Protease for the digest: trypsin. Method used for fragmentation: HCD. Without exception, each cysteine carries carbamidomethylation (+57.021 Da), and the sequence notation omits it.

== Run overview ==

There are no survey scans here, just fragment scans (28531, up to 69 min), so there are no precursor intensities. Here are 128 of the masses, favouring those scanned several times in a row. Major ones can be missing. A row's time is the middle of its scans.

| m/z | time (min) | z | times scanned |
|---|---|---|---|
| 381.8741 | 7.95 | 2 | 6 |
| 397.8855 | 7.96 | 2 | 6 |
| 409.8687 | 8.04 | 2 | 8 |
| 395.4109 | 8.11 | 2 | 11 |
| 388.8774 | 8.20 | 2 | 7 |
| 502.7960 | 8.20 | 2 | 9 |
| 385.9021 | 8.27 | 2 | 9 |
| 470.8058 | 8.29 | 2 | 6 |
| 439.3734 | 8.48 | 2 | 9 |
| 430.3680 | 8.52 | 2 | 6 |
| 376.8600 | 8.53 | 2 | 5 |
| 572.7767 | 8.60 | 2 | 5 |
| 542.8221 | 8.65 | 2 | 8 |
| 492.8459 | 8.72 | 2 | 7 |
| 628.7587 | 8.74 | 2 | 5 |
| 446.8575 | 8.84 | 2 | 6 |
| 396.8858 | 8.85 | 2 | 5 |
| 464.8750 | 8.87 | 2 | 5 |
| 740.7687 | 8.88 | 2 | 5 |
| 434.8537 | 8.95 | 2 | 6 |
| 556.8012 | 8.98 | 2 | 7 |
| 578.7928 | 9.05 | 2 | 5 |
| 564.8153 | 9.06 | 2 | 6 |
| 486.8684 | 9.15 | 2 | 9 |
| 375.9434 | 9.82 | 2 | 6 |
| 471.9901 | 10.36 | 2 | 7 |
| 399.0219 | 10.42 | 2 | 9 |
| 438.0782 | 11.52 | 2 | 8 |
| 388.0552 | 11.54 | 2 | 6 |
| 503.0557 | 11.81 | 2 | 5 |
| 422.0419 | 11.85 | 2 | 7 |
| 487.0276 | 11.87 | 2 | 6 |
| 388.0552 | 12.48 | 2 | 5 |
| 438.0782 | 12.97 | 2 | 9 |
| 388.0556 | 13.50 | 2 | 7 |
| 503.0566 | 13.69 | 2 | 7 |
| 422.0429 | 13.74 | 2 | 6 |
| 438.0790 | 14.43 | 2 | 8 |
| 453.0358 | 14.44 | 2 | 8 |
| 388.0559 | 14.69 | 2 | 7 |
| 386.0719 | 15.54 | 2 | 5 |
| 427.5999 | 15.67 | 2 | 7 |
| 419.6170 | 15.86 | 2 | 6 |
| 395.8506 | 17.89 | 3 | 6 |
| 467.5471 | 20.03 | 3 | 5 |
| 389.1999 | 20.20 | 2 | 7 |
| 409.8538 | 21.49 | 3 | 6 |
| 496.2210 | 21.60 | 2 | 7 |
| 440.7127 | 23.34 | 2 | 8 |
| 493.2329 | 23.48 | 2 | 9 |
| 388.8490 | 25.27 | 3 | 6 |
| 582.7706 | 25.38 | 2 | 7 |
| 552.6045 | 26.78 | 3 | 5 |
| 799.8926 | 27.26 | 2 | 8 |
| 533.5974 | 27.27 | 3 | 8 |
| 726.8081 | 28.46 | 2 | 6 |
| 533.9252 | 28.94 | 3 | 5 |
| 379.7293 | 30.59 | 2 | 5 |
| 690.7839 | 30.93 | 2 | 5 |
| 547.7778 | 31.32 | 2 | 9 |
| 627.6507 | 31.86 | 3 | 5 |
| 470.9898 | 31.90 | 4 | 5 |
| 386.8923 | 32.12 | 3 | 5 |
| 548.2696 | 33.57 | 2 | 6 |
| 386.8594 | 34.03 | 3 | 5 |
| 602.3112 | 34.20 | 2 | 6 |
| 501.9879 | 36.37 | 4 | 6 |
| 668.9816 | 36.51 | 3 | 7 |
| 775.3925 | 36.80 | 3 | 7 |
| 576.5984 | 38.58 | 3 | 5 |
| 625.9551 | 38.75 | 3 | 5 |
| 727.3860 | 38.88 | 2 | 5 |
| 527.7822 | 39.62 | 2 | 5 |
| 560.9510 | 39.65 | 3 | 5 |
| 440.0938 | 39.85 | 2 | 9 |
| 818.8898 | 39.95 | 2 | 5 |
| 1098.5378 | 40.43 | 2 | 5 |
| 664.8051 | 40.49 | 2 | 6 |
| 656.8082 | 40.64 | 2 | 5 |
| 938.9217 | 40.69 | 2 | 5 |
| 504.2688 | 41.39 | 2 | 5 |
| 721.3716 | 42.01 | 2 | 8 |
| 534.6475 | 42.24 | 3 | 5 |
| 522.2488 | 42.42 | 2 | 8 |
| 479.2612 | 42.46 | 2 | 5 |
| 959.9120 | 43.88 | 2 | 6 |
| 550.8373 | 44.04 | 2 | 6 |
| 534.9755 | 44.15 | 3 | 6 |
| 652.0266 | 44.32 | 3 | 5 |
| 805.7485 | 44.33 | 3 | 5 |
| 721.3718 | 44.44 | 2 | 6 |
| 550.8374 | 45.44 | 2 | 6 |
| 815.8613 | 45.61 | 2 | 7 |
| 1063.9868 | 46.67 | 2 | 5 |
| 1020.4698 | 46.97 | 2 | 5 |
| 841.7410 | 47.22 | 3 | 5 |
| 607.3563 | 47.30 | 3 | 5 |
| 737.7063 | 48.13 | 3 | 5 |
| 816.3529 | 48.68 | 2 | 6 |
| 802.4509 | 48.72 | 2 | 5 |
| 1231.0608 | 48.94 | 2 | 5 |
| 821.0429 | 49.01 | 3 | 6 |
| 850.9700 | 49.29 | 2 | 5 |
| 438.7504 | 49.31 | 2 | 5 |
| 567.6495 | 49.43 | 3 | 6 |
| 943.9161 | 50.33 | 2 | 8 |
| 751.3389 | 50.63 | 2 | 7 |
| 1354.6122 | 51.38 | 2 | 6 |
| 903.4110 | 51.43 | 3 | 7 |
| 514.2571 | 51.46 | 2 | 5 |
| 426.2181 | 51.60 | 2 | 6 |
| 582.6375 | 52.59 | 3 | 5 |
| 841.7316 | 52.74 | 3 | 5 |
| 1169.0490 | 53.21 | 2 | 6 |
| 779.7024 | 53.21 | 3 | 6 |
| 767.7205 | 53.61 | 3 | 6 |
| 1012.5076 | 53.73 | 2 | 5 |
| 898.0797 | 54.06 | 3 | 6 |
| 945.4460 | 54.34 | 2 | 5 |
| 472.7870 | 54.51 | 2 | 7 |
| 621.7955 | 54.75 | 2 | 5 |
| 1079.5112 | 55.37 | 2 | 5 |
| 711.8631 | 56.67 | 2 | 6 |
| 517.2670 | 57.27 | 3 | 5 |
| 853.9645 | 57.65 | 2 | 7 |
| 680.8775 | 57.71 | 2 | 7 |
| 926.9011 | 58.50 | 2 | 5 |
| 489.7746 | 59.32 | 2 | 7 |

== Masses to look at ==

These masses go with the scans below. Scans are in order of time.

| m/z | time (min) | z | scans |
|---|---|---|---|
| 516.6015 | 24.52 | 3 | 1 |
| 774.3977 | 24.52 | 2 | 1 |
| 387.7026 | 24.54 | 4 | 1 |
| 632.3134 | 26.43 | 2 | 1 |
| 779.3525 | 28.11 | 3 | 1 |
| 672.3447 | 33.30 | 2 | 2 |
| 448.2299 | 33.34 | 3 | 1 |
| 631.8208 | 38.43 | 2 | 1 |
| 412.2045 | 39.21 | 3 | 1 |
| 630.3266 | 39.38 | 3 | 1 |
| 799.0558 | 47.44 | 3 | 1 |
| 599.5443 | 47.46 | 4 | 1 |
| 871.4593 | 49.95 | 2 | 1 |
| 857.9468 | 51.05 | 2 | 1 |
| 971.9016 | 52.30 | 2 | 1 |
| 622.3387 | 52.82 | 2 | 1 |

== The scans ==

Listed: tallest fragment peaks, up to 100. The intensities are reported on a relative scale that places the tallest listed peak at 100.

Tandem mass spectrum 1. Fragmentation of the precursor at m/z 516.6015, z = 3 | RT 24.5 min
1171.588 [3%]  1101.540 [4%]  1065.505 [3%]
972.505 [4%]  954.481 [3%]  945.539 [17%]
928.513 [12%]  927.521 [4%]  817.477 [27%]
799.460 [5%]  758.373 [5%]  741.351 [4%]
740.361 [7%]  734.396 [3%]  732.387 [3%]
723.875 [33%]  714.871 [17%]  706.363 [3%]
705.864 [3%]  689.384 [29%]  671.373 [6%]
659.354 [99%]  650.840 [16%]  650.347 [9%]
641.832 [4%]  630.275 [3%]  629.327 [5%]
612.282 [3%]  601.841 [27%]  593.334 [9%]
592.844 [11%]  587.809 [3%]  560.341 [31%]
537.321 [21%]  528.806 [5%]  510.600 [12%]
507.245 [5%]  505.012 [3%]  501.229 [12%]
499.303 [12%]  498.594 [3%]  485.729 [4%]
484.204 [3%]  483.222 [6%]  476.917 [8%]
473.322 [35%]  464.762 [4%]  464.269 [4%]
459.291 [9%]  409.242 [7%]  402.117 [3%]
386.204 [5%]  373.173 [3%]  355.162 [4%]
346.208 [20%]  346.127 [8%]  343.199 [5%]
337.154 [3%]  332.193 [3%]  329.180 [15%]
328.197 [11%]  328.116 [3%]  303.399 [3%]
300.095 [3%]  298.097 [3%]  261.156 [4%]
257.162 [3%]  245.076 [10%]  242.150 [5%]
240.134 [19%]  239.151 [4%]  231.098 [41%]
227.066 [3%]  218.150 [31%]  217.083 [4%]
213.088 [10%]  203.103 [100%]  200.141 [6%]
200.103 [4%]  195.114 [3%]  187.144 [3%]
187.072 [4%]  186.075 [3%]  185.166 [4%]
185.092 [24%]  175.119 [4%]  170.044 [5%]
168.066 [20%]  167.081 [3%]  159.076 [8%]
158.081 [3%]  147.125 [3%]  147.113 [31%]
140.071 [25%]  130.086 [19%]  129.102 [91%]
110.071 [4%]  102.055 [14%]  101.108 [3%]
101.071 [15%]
Ion assignments:
- 203.10: a(2)+
- 659.35: y(11)++
- 129.10: y(1)-H2O+
- 231.10: b(2)+
- 723.88: y(12)++
- 560.34: y(5)+
- 218.15: y(2)+
- 147.11: y(1)+
- 689.38: y(6)+
- 601.84: y(10)++
- 817.48: y(7)+
- 537.32: y(9)++
- 346.21: y(3)+
- 130.09: y(1)-NH3+
- 714.87: y(12)-H2O++
- 945.54: y(8)+
- 650.84: y(11)-NH3++
- 329.18: y(3)-NH3+
- 101.07: imm. Q
- 102.06: imm. E
- 501.23: int DEKQ
- 928.51: y(8)-NH3+
- 510.60: precursor-H2O+++
- 328.20: y(3)-H2O+
- 245.08: int ED
- 213.09: b(2)-H2O+
- 459.29: y(4)+
- 650.35: y(11)-H2O++
- 346.13: b(3)+
- 409.24: y(7)++
- 671.37: y(6)-H2O+
- 200.14: y(2)-H2O+
- 343.20: int TIQ
- 386.20: int EKQ
- 242.15: int IQ
- 528.81: y(9)-NH3++
- 799.46: y(7)-H2O+
- 217.08: int ED-CO
- 927.52: y(8)-H2O+
- 485.73: b(8)-H2O++
- 200.10: int QA
- 464.76: y(8)-NH3++
- 355.16: int DEK-H2O
- 464.27: y(8)-H2O++
- 373.17: int DEK
- 227.07: int ED-H2O
- 257.16: int KQ
- 328.12: b(3)-H2O+
- 101.11: imm. K
Call: TEDEKQKETIQAK 99%

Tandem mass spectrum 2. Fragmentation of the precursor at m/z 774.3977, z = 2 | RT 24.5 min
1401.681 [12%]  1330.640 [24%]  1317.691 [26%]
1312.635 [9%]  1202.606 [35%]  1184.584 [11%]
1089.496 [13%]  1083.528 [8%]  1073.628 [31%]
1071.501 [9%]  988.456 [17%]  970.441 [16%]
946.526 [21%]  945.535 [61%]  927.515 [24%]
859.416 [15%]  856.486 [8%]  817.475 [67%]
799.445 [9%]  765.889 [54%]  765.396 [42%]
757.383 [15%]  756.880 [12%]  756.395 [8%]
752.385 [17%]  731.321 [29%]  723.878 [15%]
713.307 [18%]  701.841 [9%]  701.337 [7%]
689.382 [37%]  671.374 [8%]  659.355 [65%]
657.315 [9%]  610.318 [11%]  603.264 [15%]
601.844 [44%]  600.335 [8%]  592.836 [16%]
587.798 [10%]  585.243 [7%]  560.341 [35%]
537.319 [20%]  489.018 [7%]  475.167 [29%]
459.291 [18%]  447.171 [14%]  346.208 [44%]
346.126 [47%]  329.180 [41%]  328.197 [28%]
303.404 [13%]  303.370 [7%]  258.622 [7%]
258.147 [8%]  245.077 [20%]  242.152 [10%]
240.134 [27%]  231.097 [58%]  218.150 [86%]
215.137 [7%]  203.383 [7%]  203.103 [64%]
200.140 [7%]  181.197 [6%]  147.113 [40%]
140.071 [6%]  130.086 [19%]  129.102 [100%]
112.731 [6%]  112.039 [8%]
Same neutral mass as scan 1, at another charge and at about the same time. Shared peaks include scan 1's y(5)+, y(6)+, y(7)+, y(8)+, y(9)++, y(10)++, y(11)++ and y(12)++.
Ion assignments:
- 129.10: y(1)-H2O+
- 218.15: y(2)+
- 817.48: y(7)+
- 659.36: y(11)++
- 203.10: a(2)+
- 945.54: y(8)+
- 231.10: b(2)+
- 765.89: precursor-NH3++
- 346.13: b(3)+
- 601.84: y(10)++
- 346.21: y(3)+
- 765.40: precursor-H2O++
- 329.18: y(3)-NH3+
- 147.11: y(1)+
- 689.38: y(6)+
- 560.34: y(5)+
- 1073.63: y(9)+
- 731.32: b(6)+
- 475.17: b(4)+
- 328.20: y(3)-H2O+
- 240.13: int EK-H2O
- 1317.69: y(11)+
- 1330.64: b(11)+
- 927.52: y(8)-H2O+
- 537.32: y(9)++
- 245.08: int ED
- 130.09: y(1)-NH3+
- 459.29: y(4)+
- 713.31: b(6)-H2O+
- 988.46: b(8)+
- 592.84: y(10)-H2O++
- 970.44: b(8)-H2O+
- 723.88: y(12)++
- 603.26: b(5)+
- 859.42: b(7)+
- 447.17: a(4)+
- 1089.50: b(9)+
- 1401.68: b(12)+
- 1184.58: b(10)-H2O+
- 657.32: b(11)-NH3++
- 701.84: b(12)++ iso1
- 1071.50: b(9)-H2O+
- 1312.64: b(11)-H2O+
- 671.37: y(6)-H2O+
- 258.15: int EK
- 585.24: b(5)-H2O+
- 701.34: b(12)++
- 215.14: int TI
- 200.14: y(2)-H2O+
Call: TEDEKQKETIQAK 99%

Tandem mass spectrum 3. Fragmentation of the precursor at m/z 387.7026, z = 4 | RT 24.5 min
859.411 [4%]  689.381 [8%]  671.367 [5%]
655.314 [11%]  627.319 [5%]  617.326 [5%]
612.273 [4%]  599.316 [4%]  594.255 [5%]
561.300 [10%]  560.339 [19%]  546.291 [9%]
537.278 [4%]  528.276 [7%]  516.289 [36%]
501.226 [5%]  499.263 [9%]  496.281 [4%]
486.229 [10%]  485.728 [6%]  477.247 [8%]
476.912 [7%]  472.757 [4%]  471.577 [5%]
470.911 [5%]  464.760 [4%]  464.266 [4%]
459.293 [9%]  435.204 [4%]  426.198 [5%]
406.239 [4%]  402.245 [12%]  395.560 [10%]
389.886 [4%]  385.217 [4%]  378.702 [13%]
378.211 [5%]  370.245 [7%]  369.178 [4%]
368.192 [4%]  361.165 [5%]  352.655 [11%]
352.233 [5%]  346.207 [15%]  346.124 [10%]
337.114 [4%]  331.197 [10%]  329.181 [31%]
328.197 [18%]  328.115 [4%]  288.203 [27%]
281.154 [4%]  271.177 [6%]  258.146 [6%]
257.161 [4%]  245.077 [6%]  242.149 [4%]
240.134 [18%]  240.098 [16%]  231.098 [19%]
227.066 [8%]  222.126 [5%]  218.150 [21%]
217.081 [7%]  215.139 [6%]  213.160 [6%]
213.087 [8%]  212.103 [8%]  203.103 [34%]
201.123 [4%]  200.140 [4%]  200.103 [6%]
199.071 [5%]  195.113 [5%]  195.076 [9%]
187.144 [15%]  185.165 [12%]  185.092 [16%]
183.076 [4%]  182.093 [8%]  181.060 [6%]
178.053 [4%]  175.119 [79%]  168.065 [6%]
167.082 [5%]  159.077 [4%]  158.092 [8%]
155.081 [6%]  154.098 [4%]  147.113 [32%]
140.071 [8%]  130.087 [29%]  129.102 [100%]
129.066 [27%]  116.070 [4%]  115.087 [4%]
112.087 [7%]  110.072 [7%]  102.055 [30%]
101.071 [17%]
The same neutral mass as scan 2, in a different charge state and at about the same time. Recurring here: scan 2's b(3)+, b(7)+, y(1)+, y(2)+, y(3)+, y(4)+, y(5)+ and y(6)+.
Ion assignments:
- 129.10: y(1)-H2O+
- 203.10: a(2)+
- 147.11: y(1)+
- 329.18: y(3)-NH3+
- 102.06: imm. E
- 130.09: y(1)-NH3+
- 218.15: y(2)+
- 560.34: y(5)+
- 231.10: b(2)+
- 328.20: y(3)-H2O+
- 101.07: imm. Q
- 346.21: y(3)+
- 346.12: b(3)+
- 459.29: y(4)+
- 213.09: b(2)-H2O+
- 689.38: y(6)+
- 485.73: b(8)-H2O++
- 671.37: y(6)-H2O+
- 859.41: b(7)+
- 328.12: b(3)-H2O+
- 200.14: y(2)-H2O+
- 464.76: y(8)-NH3++
- 201.12: y(2)-NH3+
- 464.27: y(8)-H2O++
Call: TEDEKQKETIQAK 99%

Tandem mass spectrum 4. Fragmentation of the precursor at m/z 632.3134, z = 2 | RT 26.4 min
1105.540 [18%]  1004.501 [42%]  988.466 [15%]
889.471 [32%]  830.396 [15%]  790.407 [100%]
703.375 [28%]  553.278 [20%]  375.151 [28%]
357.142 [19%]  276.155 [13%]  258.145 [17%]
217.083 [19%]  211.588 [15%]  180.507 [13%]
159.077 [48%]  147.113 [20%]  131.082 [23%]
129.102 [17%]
Ion assignments:
- 790.41: y(7)+
- 159.08: b(2)+
- 1004.50: y(9)+
- 889.47: y(8)+
- 703.38: y(6)+
- 375.15: b(4)+
- 131.08: a(2)+
- 553.28: y(10)++
- 147.11: y(1)+
- 357.14: b(4)-H2O+
- 217.08: int TD
- 1105.54: y(10)+
- 258.15: y(2)-H2O+
- 129.10: y(1)-H2O+
- 988.47: b(10)+
- 276.16: y(2)+
Call: SATDVSGVRDEK 99%

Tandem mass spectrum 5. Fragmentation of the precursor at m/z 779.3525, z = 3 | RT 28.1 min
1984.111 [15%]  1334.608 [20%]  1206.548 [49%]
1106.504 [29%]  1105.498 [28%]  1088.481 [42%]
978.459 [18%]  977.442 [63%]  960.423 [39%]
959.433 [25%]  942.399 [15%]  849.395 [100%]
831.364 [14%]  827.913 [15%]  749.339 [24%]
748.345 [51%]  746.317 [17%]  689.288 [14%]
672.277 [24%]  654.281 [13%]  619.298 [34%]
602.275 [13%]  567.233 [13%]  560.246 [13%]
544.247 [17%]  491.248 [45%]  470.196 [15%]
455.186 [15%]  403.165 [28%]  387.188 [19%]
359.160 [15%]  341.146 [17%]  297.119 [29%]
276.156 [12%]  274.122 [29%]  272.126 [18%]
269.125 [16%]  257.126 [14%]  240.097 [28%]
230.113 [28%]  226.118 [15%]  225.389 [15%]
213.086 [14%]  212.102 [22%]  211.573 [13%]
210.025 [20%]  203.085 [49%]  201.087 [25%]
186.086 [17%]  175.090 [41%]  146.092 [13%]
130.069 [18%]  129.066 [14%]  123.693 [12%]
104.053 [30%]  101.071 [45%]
Ion assignments:
- 849.40: y(7)+
- 977.44: y(8)+
- 748.35: y(6)+
- 1206.55: y(10)+
- 203.09: b(2)+
- 101.07: imm. Q
- 491.25: y(4)+
- 1088.48: y(9)-NH3+
- 175.09: a(2)+
- 960.42: y(8)-NH3+
- 619.30: y(5)+
- 104.05: imm. M
- 274.12: b(3)+
- 1106.50: y(9)+ iso1
- 403.17: b(4)+
- 230.11: int QT
- 1105.50: y(9)+
- 201.09: int AE
- 959.43: y(8)-H2O+
- 672.28: b(6)-NH3+
- 212.10: int QT-H2O
- 1334.61: y(11)+
- 387.19: y(3)-NH3+
- 130.07: y(2)-NH3++
- 272.13: int AAE
- 186.09: int GQ
- 544.25: y(9)-H2O++
- 746.32: b(7)+
- 257.13: int QQ
- 689.29: b(6)+
- 602.28: y(5)-NH3+
- 560.25: b(5)+
- 276.16: y(2)+
Call: MAAER(+0.98)EGQQQTQQTEQSQEK 90%

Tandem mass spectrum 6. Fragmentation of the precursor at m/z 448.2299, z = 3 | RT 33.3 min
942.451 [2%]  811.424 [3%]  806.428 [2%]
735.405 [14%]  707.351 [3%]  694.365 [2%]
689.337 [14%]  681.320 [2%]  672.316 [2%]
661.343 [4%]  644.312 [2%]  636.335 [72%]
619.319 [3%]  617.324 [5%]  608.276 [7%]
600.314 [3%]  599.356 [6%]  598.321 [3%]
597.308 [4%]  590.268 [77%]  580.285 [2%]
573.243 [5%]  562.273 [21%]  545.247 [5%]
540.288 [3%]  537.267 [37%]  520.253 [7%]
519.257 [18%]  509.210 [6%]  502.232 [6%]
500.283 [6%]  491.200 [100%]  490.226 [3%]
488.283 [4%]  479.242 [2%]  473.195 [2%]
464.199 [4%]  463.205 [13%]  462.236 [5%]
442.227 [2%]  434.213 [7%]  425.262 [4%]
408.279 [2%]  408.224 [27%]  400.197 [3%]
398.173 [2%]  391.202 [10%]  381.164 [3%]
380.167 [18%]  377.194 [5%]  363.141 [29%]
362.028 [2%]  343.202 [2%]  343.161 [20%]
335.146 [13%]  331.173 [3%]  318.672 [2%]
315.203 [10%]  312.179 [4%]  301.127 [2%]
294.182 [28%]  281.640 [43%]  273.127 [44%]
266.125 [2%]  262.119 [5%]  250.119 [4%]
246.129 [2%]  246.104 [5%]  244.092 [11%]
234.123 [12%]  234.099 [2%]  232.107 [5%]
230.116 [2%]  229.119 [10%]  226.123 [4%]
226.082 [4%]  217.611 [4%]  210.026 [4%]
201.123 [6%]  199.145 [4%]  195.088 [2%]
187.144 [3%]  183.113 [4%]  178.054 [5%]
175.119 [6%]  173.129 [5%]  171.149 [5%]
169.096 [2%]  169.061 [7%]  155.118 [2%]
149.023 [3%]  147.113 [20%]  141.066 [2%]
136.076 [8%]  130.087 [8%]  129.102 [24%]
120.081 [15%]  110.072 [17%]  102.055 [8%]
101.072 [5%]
Ion assignments:
- 491.20: b(5)-H2O+
- 590.27: b(6)-H2O+
- 636.34: y(5)+
- 537.27: y(4)+
- 363.14: b(4)-H2O+
- 294.18: y(2)+
- 408.22: y(3)+
- 129.10: y(1)-H2O+
- 147.11: y(1)+
- 343.16: int VEN
- 519.26: y(4)-H2O+
- 380.17: int GGHQ
- 110.07: imm. H
- 120.08: imm. F
- 689.34: b(7)-H2O+
- 735.41: y(6)+
- 234.12: int NF-CO
- 244.09: b(3)+
- 391.20: y(3)-NH3+
- 229.12: int VE
- 102.06: a(1)+
- 130.09: y(1)-NH3+
- 608.28: b(6)+
- 169.06: b(2)-H2O+
- 201.12: int VE-CO
- 509.21: b(5)+
- 171.15: int VV-CO
- 101.07: imm. Q
- 246.10: b(5)-H2O++
- 262.12: int NF
- 226.08: b(3)-H2O+
- 199.15: int VV
- 707.35: b(7)+
- 490.23: int VENF
- 598.32: y(11)-H2O++
- 442.23: precursor-H2O+++
- 195.09: int GH
- 266.13: int HQ
- 318.67: y(5)++
- 580.29: a(6)+
Call: EGGHQVVVENFK 99%

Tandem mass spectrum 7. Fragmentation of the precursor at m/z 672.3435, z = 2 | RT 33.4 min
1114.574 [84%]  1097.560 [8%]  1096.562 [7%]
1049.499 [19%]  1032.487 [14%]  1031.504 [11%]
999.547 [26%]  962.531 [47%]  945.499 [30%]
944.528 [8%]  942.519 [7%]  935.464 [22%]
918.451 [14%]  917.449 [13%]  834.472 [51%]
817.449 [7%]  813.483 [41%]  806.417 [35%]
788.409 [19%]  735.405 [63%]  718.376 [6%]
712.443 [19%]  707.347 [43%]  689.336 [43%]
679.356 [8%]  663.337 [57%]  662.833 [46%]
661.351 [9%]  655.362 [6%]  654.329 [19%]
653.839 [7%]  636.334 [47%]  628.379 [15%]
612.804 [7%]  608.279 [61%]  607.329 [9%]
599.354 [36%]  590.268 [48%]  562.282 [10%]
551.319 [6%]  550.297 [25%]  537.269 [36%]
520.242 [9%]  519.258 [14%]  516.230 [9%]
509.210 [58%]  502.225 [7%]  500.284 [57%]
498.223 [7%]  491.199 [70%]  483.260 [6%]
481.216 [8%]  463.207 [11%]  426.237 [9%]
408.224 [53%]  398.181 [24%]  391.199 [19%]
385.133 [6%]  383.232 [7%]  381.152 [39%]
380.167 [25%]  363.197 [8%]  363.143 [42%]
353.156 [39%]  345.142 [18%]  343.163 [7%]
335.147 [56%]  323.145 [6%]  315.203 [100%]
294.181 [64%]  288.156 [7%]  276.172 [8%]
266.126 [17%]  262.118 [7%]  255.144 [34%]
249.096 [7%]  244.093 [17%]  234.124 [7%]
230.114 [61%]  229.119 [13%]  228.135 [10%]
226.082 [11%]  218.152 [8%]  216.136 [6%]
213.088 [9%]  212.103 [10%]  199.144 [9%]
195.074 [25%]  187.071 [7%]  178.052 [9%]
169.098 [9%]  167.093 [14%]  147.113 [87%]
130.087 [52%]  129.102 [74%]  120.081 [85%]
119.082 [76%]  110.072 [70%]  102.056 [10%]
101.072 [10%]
Ion assignments:
- 147.11: y(1)+
- 120.08: imm. F
- 129.10: y(1)-H2O+
- 110.07: imm. H
- 491.20: b(5)-H2O+
- 294.18: y(2)+
- 735.41: y(6)+
- 608.28: b(6)+
- 509.21: b(5)+
- 663.34: precursor-H2O++ iso1
- 408.22: y(3)+
- 130.09: y(1)-NH3+
- 834.47: y(7)+
- 590.27: b(6)-H2O+
- 636.33: y(5)+
- 962.53: y(8)+
- 662.83: precursor-H2O++
- 689.34: b(7)-H2O+
- 707.35: b(7)+
- 363.14: b(4)-H2O+
- 353.16: a(4)+
- 381.15: b(4)+
- 537.27: y(4)+
- 806.42: b(8)+
- 945.50: y(8)-NH3+
- 380.17: int GGHQ
- 550.30: y(9)++
- 935.46: b(9)+
- 1049.50: b(10)+
- 391.20: y(3)-NH3+
- 788.41: b(8)-H2O+
- 266.13: int HQ
- 244.09: b(3)+
- 918.45: b(9)-H2O+ iso1
- 519.26: y(4)-H2O+
- 229.12: int VE
- 917.45: b(9)-H2O+
- 226.08: b(3)-H2O+
- 101.07: imm. Q
- 228.14: int QV
- 102.06: a(1)+
- 199.14: int VV
- 520.24: y(4)-NH3+
- 679.36: a(7)+
- 481.22: a(5)+
- 944.53: y(8)-H2O+
- 276.17: y(2)-H2O+
- 343.16: int VEN
- 262.12: int NF
- 234.12: int NF-CO
- 817.45: y(7)-NH3+
- 187.07: b(2)+
- 718.38: y(6)-NH3+
- 323.15: int GHQ
Call: EGGHQVVVENFK selected as M+1 99%

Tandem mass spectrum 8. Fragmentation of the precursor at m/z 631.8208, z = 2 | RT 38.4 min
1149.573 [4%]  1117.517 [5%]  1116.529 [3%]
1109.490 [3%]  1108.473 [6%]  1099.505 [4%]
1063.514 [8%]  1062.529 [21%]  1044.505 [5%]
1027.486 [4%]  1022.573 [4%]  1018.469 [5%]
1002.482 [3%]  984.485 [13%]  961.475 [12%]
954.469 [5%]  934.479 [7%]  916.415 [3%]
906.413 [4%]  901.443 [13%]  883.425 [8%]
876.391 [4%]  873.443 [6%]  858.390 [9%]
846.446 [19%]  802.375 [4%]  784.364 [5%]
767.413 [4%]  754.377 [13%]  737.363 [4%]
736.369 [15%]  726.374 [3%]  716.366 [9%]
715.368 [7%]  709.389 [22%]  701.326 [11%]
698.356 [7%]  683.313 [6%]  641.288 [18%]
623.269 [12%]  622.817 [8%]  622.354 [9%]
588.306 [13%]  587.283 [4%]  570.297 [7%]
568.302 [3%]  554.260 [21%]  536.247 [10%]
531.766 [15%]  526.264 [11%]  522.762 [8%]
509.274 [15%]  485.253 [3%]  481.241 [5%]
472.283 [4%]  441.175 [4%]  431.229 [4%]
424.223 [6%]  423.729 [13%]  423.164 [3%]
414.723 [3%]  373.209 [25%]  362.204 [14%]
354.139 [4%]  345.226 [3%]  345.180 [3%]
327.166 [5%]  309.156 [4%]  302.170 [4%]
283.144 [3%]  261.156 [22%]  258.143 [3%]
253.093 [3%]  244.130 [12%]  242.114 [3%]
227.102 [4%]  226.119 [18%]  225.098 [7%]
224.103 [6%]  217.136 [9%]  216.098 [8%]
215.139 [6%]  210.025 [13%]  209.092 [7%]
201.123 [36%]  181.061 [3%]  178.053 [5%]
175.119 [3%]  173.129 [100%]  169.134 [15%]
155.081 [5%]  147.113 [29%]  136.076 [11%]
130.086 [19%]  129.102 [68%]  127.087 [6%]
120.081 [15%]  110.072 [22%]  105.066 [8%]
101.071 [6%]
Ion assignments:
- 173.13: a(2)+
- 129.10: y(1)-H2O+
- 201.12: b(2)+
- 147.11: y(1)+
- 261.16: y(2)+
- 110.07: imm. H
- 709.39: y(6)+
- 1062.53: y(9)+
- 554.26: b(5)+
- 130.09: y(1)-NH3+
- 846.45: y(7)+
- 641.29: b(6)+
- 531.77: y(9)++
- 509.27: y(4)+
- 736.37: b(7)-H2O+
- 120.08: imm. F
- 362.20: y(3)+
- 754.38: b(7)+
- 423.73: y(7)++
- 588.31: y(10)++
- 984.49: b(9)-H2O+
- 901.44: b(8)+
- 961.48: y(8)+
- 244.13: y(2)-NH3+
- 526.26: a(5)+
- 536.25: b(5)-H2O+
- 622.35: y(5)+
- 883.43: b(8)-H2O+
- 522.76: y(9)-H2O++
- 622.82: precursor-H2O++
- 216.10: int TN
- 225.10: int HS
- 215.14: int LT
- 873.44: a(8)+
- 481.24: y(8)++
- 1044.51: y(9)-H2O+
- 1099.51: b(10)-NH3+
- 302.17: b(3)+
- 441.18: int TDHS
- 354.14: int TDH
- 414.72: y(7)-H2O++
- 345.18: y(3)-NH3+
- 726.37: a(7)+
- 1116.53: b(10)+
- 485.25: int HSLF
- 253.09: int DH
- 1002.48: b(9)+
Call: SLTDHSLFTNK 99%

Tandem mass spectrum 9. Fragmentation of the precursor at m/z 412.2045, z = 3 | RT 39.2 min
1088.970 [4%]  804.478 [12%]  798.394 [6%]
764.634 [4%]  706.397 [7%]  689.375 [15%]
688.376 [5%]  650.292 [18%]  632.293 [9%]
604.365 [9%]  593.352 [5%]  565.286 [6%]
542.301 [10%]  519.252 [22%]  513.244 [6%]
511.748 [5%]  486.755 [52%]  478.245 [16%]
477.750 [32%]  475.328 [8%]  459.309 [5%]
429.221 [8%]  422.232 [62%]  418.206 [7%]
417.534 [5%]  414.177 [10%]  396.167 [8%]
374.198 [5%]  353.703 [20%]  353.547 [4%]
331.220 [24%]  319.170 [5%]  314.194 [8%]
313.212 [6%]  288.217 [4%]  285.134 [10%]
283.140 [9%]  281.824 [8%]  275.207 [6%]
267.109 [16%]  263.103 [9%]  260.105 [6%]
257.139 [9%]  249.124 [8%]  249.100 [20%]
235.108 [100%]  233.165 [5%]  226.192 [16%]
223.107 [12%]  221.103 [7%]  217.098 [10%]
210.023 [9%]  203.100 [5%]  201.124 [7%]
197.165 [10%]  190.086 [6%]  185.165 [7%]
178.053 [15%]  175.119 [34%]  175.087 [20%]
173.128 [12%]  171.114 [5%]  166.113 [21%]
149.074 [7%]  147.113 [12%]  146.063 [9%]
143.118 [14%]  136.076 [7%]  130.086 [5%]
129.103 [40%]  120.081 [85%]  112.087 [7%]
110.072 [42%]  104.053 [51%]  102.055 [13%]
Ion assignments:
- 235.11: a(2)+
- 120.08: imm. F
- 422.23: y(6)++
- 486.76: y(7)++
- 110.07: imm. H
- 175.12: y(1)+
- 477.75: y(7)-H2O++
- 331.22: y(2)+
- 166.11: y(2)++
- 353.70: y(5)++
- 249.10: int EH-H2O
- 478.25: y(7)-NH3++
- 267.11: int EH
- 689.38: y(5)-NH3+
- 102.06: imm. E
- 542.30: y(4)-NH3+
- 285.13: int HF
- 414.18: int FEH
- 263.10: b(2)+
- 257.14: int HF-CO
- 281.82: y(6)+++
- 314.19: y(2)-NH3+
- 396.17: int FEH-H2O
- 429.22: y(3)-NH3+
- 112.09: imm. R-NH3
- 706.40: y(5)+
- 513.24: int HFID
- 313.21: y(2)-H2O+
Call: DFEHFIDRR 98%

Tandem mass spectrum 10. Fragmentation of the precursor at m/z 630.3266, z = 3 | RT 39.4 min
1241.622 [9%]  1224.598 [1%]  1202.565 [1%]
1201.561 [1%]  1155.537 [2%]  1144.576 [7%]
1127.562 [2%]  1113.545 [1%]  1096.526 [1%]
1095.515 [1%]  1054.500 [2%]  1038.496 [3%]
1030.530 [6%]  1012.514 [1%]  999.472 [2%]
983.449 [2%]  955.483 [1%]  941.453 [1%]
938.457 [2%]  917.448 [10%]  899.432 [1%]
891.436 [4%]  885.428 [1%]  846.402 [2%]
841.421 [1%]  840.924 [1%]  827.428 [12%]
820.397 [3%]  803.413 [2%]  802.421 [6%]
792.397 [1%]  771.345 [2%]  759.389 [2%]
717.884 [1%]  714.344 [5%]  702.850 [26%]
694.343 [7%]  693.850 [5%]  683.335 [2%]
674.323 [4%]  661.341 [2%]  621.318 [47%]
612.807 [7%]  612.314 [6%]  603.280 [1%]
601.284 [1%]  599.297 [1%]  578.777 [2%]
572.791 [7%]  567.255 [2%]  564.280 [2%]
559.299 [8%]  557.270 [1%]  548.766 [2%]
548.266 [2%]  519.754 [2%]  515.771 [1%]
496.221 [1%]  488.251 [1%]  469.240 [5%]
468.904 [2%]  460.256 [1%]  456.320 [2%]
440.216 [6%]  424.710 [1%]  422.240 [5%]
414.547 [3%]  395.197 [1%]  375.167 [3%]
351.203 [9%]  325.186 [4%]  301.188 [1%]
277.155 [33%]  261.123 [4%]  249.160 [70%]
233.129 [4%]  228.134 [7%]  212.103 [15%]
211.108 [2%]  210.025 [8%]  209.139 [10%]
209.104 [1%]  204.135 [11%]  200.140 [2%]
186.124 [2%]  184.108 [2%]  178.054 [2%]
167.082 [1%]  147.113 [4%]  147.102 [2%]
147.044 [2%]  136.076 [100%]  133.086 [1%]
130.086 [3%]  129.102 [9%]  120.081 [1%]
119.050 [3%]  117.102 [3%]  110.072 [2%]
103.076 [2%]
Ion assignments: nothing assigned
Call: unidentified

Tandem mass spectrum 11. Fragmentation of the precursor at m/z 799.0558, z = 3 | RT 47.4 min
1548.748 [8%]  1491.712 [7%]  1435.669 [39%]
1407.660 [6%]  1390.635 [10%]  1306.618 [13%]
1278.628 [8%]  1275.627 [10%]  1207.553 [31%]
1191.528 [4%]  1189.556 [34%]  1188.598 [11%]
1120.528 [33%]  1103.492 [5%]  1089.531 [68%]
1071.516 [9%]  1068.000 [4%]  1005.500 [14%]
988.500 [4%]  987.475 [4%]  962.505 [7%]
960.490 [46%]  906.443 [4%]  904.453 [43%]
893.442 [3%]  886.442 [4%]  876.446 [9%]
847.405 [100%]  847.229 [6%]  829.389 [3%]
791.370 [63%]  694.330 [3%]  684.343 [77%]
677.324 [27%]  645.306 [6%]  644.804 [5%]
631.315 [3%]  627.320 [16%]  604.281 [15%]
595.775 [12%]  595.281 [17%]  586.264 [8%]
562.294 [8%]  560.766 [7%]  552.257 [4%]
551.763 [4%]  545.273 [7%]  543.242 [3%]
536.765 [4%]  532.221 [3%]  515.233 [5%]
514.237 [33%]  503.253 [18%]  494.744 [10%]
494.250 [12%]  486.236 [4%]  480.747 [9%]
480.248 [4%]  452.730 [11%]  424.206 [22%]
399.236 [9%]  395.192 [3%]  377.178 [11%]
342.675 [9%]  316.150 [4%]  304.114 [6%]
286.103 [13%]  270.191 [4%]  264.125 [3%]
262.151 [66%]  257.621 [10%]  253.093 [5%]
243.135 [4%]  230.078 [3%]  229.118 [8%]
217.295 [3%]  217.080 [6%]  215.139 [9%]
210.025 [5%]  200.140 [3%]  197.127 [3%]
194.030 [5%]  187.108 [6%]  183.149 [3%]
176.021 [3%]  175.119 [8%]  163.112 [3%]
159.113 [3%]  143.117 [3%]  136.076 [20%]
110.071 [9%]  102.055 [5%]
Ion assignments:
- 847.41: y(7)+
- 684.34: y(6)+
- 1089.53: y(9)+
- 262.15: y(2)+
- 791.37: b(6)+
- 960.49: y(8)+
- 904.45: b(7)+
- 1435.67: b(12)+
- 1189.56: b(10)-H2O+
- 1120.53: b(9)+
- 514.24: y(4)+
- 1207.55: b(10)+
- 677.32: b(5)+
- 424.21: y(7)++
- 136.08: imm. Y
- 503.25: b(8)++
- 595.28: b(10)-H2O++
- 627.32: y(5)+
- 604.28: b(10)++
- 1005.50: b(8)+
- 1306.62: b(11)+
- 286.10: int TDS-H2O
- 595.78: b(10)-NH3++
- 494.25: b(8)-H2O++
- 377.18: y(3)+
- 1188.60: y(10)+
- 452.73: b(7)++
- 257.62: y(4)++
- 494.74: b(8)-NH3++
- 1275.63: y(11)+
- 480.75: y(8)++
- 215.14: int LT
- 342.68: y(6)++
- 110.07: imm. H
- 399.24: b(3)+
- 1071.52: y(9)-H2O+
- 1278.63: a(11)+
- 562.29: b(4)+
- 229.12: int VE
- 1548.75: b(13)+
- 175.12: y(1)+
- 1491.71: y(13)+
- 545.27: y(9)++
- 560.77: b(9)++
- 217.08: int TD
- 187.11: int SV
- 304.11: int TDS
- 645.31: b(11)-NH3++
- 102.06: imm. E
- 1103.49: b(9)-NH3+
- 253.09: int HD
- 552.26: b(9)-NH3++
- 243.14: int LE
- 886.44: b(7)-H2O+
- 316.15: int SVE
- 551.76: b(9)-H2O++
- 270.19: b(2)+
- 230.08: int DN
- 829.39: y(7)-H2O+
- 159.11: int SV-CO
- 197.13: int LT-H2O
Call: RLEYDNLTDSVEIYGIHDSR 99%

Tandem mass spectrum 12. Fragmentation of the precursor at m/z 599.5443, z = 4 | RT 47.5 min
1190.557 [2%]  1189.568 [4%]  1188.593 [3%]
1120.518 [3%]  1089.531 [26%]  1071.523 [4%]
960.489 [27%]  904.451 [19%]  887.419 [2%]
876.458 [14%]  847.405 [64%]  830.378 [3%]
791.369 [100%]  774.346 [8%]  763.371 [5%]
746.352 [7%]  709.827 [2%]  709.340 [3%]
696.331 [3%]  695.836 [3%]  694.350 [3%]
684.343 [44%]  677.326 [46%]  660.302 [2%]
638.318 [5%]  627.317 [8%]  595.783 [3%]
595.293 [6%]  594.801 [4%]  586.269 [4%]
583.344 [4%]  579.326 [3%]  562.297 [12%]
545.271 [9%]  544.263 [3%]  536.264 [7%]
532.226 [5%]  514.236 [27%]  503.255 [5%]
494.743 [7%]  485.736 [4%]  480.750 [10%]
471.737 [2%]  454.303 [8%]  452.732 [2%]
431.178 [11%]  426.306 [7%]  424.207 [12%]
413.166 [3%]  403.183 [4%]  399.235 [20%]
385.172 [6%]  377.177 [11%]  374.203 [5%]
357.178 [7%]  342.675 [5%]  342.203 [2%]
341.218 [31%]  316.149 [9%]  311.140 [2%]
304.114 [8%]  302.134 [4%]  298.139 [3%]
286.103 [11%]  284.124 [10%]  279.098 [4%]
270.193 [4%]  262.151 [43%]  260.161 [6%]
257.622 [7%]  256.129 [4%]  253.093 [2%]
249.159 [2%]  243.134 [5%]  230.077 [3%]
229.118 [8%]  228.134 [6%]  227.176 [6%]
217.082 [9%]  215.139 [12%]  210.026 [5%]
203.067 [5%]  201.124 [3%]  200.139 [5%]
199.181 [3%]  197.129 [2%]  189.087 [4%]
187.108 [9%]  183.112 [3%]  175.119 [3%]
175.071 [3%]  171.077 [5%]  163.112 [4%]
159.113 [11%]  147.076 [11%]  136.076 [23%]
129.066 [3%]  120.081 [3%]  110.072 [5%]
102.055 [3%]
Same neutral mass as scan 11, in a different charge state and at about the same time. The peaks in common include that scan's y(6)++, y(7)+, y(7)++, y(8)+, y(8)++, y(9)+, y(9)++ and y(10)+.
Ion assignments:
- 791.37: b(6)+
- 847.41: y(7)+
- 677.33: b(5)+
- 684.34: y(6)+
- 262.15: y(2)+
- 514.24: y(4)+
- 960.49: y(8)+
- 1089.53: y(9)+
- 136.08: imm. Y
- 399.24: b(3)+
- 904.45: b(7)+
- 876.46: a(7)+
- 562.30: b(4)+
- 215.14: int LT
- 424.21: y(7)++
- 159.11: int SV-CO
- 377.18: y(3)+
- 286.10: int TDS-H2O
- 431.18: int DSVE
- 480.75: y(8)++
- 284.12: int DSV-H2O
- 545.27: y(9)++
- 187.11: int SV
- 217.08: int TD
- 316.15: int SVE
- 304.11: int TDS
- 627.32: y(5)+
- 229.12: int VE
- 774.35: b(6)-NH3+
- 494.74: b(8)-NH3++
- 257.62: y(4)++
- 746.35: y(13)++
- 536.26: y(9)-H2O++
- 595.29: precursor-NH3++++
- 228.13: int NL
- 763.37: a(6)+
- 503.26: b(8)++
- 200.14: int NL-CO
- 638.32: y(11)++
- 110.07: imm. H
- 342.68: y(6)++
- 243.13: int LE
- 203.07: int DS
- 302.13: int DSV
- 279.10: int YD
- 594.80: y(10)++
- 270.19: b(2)+
- 403.18: int TDSV
- 189.09: int TD-CO
- 1071.52: y(9)-H2O+
- 230.08: int DN
- 1188.59: y(10)+
- 830.38: y(7)-NH3+
- 175.12: y(1)+
- 298.14: int SVE-H2O
- 695.84: y(12)++
- 102.06: imm. E
- 201.12: int VE-CO
- 175.07: int DS-CO
- 1120.52: b(9)+
- 887.42: b(7)-NH3+
- 253.09: int HD
- 452.73: b(7)++
- 197.13: int LT-H2O
- 660.30: b(5)-NH3+
- 342.20: int VEI
- 709.83: b(12)-NH3++
- 471.74: y(8)-H2O++
Call: RLEYDNLTDSVEIYGIHDSR 99%

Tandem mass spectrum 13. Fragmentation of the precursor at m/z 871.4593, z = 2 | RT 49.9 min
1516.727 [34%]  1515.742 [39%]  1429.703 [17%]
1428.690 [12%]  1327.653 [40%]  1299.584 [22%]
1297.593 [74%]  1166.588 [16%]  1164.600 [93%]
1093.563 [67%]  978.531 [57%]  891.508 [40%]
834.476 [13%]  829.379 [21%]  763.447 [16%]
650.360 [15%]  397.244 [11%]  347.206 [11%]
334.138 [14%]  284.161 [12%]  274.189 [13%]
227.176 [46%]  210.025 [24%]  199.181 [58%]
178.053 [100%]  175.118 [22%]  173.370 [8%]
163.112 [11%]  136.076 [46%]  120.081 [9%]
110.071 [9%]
Ion assignments:
- 1164.60: y(11)+
- 1093.56: y(10)+
- 199.18: a(2)+
- 978.53: y(9)+
- 136.08: imm. Y
- 227.18: b(2)+
- 891.51: y(8)+
- 1327.65: y(12)+
- 1515.74: y(14)+
- 175.12: y(1)+
- 1429.70: y(13)+ iso1
- 763.45: y(6)+
- 650.36: y(5)+
- 274.19: y(2)+
- 834.48: y(7)+
- 1428.69: y(13)+
- 397.24: b(4)-H2O+
Call: ILSTYADSGAINYVVR 99%

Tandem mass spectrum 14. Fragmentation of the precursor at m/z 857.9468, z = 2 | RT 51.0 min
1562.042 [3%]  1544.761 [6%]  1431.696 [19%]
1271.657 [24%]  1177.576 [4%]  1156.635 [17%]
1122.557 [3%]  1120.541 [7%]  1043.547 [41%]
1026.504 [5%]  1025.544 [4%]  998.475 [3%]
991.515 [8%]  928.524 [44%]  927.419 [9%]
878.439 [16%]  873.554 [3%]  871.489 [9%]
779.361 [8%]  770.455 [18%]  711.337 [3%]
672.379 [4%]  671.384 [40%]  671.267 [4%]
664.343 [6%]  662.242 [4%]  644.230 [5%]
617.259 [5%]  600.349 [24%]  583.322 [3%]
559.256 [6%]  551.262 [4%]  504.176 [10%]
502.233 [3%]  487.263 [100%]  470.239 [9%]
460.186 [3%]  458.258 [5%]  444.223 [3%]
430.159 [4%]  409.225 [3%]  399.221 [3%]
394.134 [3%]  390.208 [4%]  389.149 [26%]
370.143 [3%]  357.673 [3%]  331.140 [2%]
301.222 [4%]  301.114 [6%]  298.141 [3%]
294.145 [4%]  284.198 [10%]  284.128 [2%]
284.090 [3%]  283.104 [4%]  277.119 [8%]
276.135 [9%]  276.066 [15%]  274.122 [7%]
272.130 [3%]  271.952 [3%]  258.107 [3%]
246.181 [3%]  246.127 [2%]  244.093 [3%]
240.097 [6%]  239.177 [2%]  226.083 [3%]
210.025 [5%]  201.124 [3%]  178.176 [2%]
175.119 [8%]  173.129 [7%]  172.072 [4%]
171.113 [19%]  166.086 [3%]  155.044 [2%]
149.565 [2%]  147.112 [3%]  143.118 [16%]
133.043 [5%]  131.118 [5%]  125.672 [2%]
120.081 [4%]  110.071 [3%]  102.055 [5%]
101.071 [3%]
Ion assignments:
- 487.26: y(4)+
- 928.52: y(9)+
- 1043.55: y(10)+
- 671.38: y(6)+
- 389.15: int LCD
- 1271.66: y(12)+
- 600.35: y(5)+
- 171.11: b(2)+
- 1431.70: y(13)+
- 770.46: y(7)+
- 1156.64: y(11)+
- 143.12: a(2)+
- 276.07: int CD
- 284.20: b(3)+
- 504.18: int CDLD
- 470.24: y(4)-NH3+
- 927.42: b(9)-H2O+
- 175.12: y(1)+
- 173.13: int TV-CO
- 274.12: int LC
- 1544.76: y(14)+
- 559.26: b(5)+
- 1026.50: b(10)-H2O+
- 133.04: imm. C(cam)
- 1025.54: y(10)-H2O+
- 390.21: y(3)+
- 502.23: int LCDL
- 583.32: y(5)-NH3+
- 444.22: b(4)+
- 201.12: int TV
- 246.13: int LC-CO
Call: AVLCDLDGTVALPTNR 99%

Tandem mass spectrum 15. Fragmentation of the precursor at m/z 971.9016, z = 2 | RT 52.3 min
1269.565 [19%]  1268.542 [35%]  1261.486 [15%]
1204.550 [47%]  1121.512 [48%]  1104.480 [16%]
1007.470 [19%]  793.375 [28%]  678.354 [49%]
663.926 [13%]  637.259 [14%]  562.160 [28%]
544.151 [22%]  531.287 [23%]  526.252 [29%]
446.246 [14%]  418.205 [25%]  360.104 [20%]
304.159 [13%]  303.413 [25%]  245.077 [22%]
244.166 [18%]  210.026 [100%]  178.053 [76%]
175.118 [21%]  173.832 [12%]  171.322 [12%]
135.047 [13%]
Ion assignments:
- 678.35: y(5)+
- 1121.51: y(9)+
- 1204.55: y(10)-CH4SO+
- 1268.54: y(10)+
- 793.38: y(6)+
- 562.16: b(5)+
- 418.21: y(3)+
- 531.29: y(4)+
- 245.08: int DE
- 544.15: b(5)-H2O+
- 175.12: y(1)+
- 360.10: int DDE
- 1007.47: y(8)+
- 1104.48: y(9)-NH3+
- 304.16: y(2)+
Call: SDDEDIM(+15.99)NDVDFLNER 99%

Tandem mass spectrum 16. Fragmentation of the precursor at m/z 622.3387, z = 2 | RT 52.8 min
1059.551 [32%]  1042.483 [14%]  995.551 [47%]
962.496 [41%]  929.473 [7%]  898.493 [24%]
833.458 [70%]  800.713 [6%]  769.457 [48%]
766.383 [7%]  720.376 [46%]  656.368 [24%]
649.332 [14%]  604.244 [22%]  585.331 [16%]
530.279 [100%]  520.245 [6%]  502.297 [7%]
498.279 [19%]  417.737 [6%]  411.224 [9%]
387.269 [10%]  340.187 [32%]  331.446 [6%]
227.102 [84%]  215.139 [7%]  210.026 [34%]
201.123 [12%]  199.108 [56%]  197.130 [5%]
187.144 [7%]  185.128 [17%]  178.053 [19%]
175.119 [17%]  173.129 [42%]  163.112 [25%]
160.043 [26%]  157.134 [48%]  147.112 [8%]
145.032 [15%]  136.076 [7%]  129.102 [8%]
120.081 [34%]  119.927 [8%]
Ion assignments:
- 530.28: y(9)++
- 833.46: y(7)+
- 769.46: y(7)-CH4SO+
- 157.13: a(2)+
- 995.55: y(9)-CH4SO+
- 720.38: y(6)+
- 962.50: y(8)+
- 340.19: int LPE
- 1059.55: y(9)+
- 656.37: y(6)-CH4SO+
- 498.28: y(9)-CH4SO++
- 175.12: y(1)+
- 185.13: b(2)+
- 585.33: y(5)-CH4SO+
- 649.33: y(5)+
- 387.27: y(3)+
- 411.22: b(4)+
- 502.30: y(4)+
Call: ALPELAM(+15.99)DVLR 99%

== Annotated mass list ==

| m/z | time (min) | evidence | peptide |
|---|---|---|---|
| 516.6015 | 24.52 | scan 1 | TEDEKQKETIQAK |
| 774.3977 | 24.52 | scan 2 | TEDEKQKETIQAK |
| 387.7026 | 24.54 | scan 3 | TEDEKQKETIQAK |
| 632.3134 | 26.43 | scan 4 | SATDVSGVRDEK |
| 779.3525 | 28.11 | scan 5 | MAAER(+0.98)EGQQQTQQTEQSQEK |
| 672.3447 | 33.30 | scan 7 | EGGHQVVVENFK selected as M+1 |
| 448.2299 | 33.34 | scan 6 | EGGHQVVVENFK |
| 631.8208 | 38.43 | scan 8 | SLTDHSLFTNK |
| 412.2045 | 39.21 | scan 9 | DFEHFIDRR |
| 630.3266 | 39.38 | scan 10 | unlabelled |
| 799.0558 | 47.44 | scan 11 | RLEYDNLTDSVEIYGIHDSR |
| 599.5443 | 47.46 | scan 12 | RLEYDNLTDSVEIYGIHDSR |
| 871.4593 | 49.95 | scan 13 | ILSTYADSGAINYVVR |
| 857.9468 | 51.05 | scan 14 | AVLCDLDGTVALPTNR |
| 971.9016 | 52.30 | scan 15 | SDDEDIM(+15.99)NDVDFLNER |
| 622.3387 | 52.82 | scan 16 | ALPELAM(+15.99)DVLR |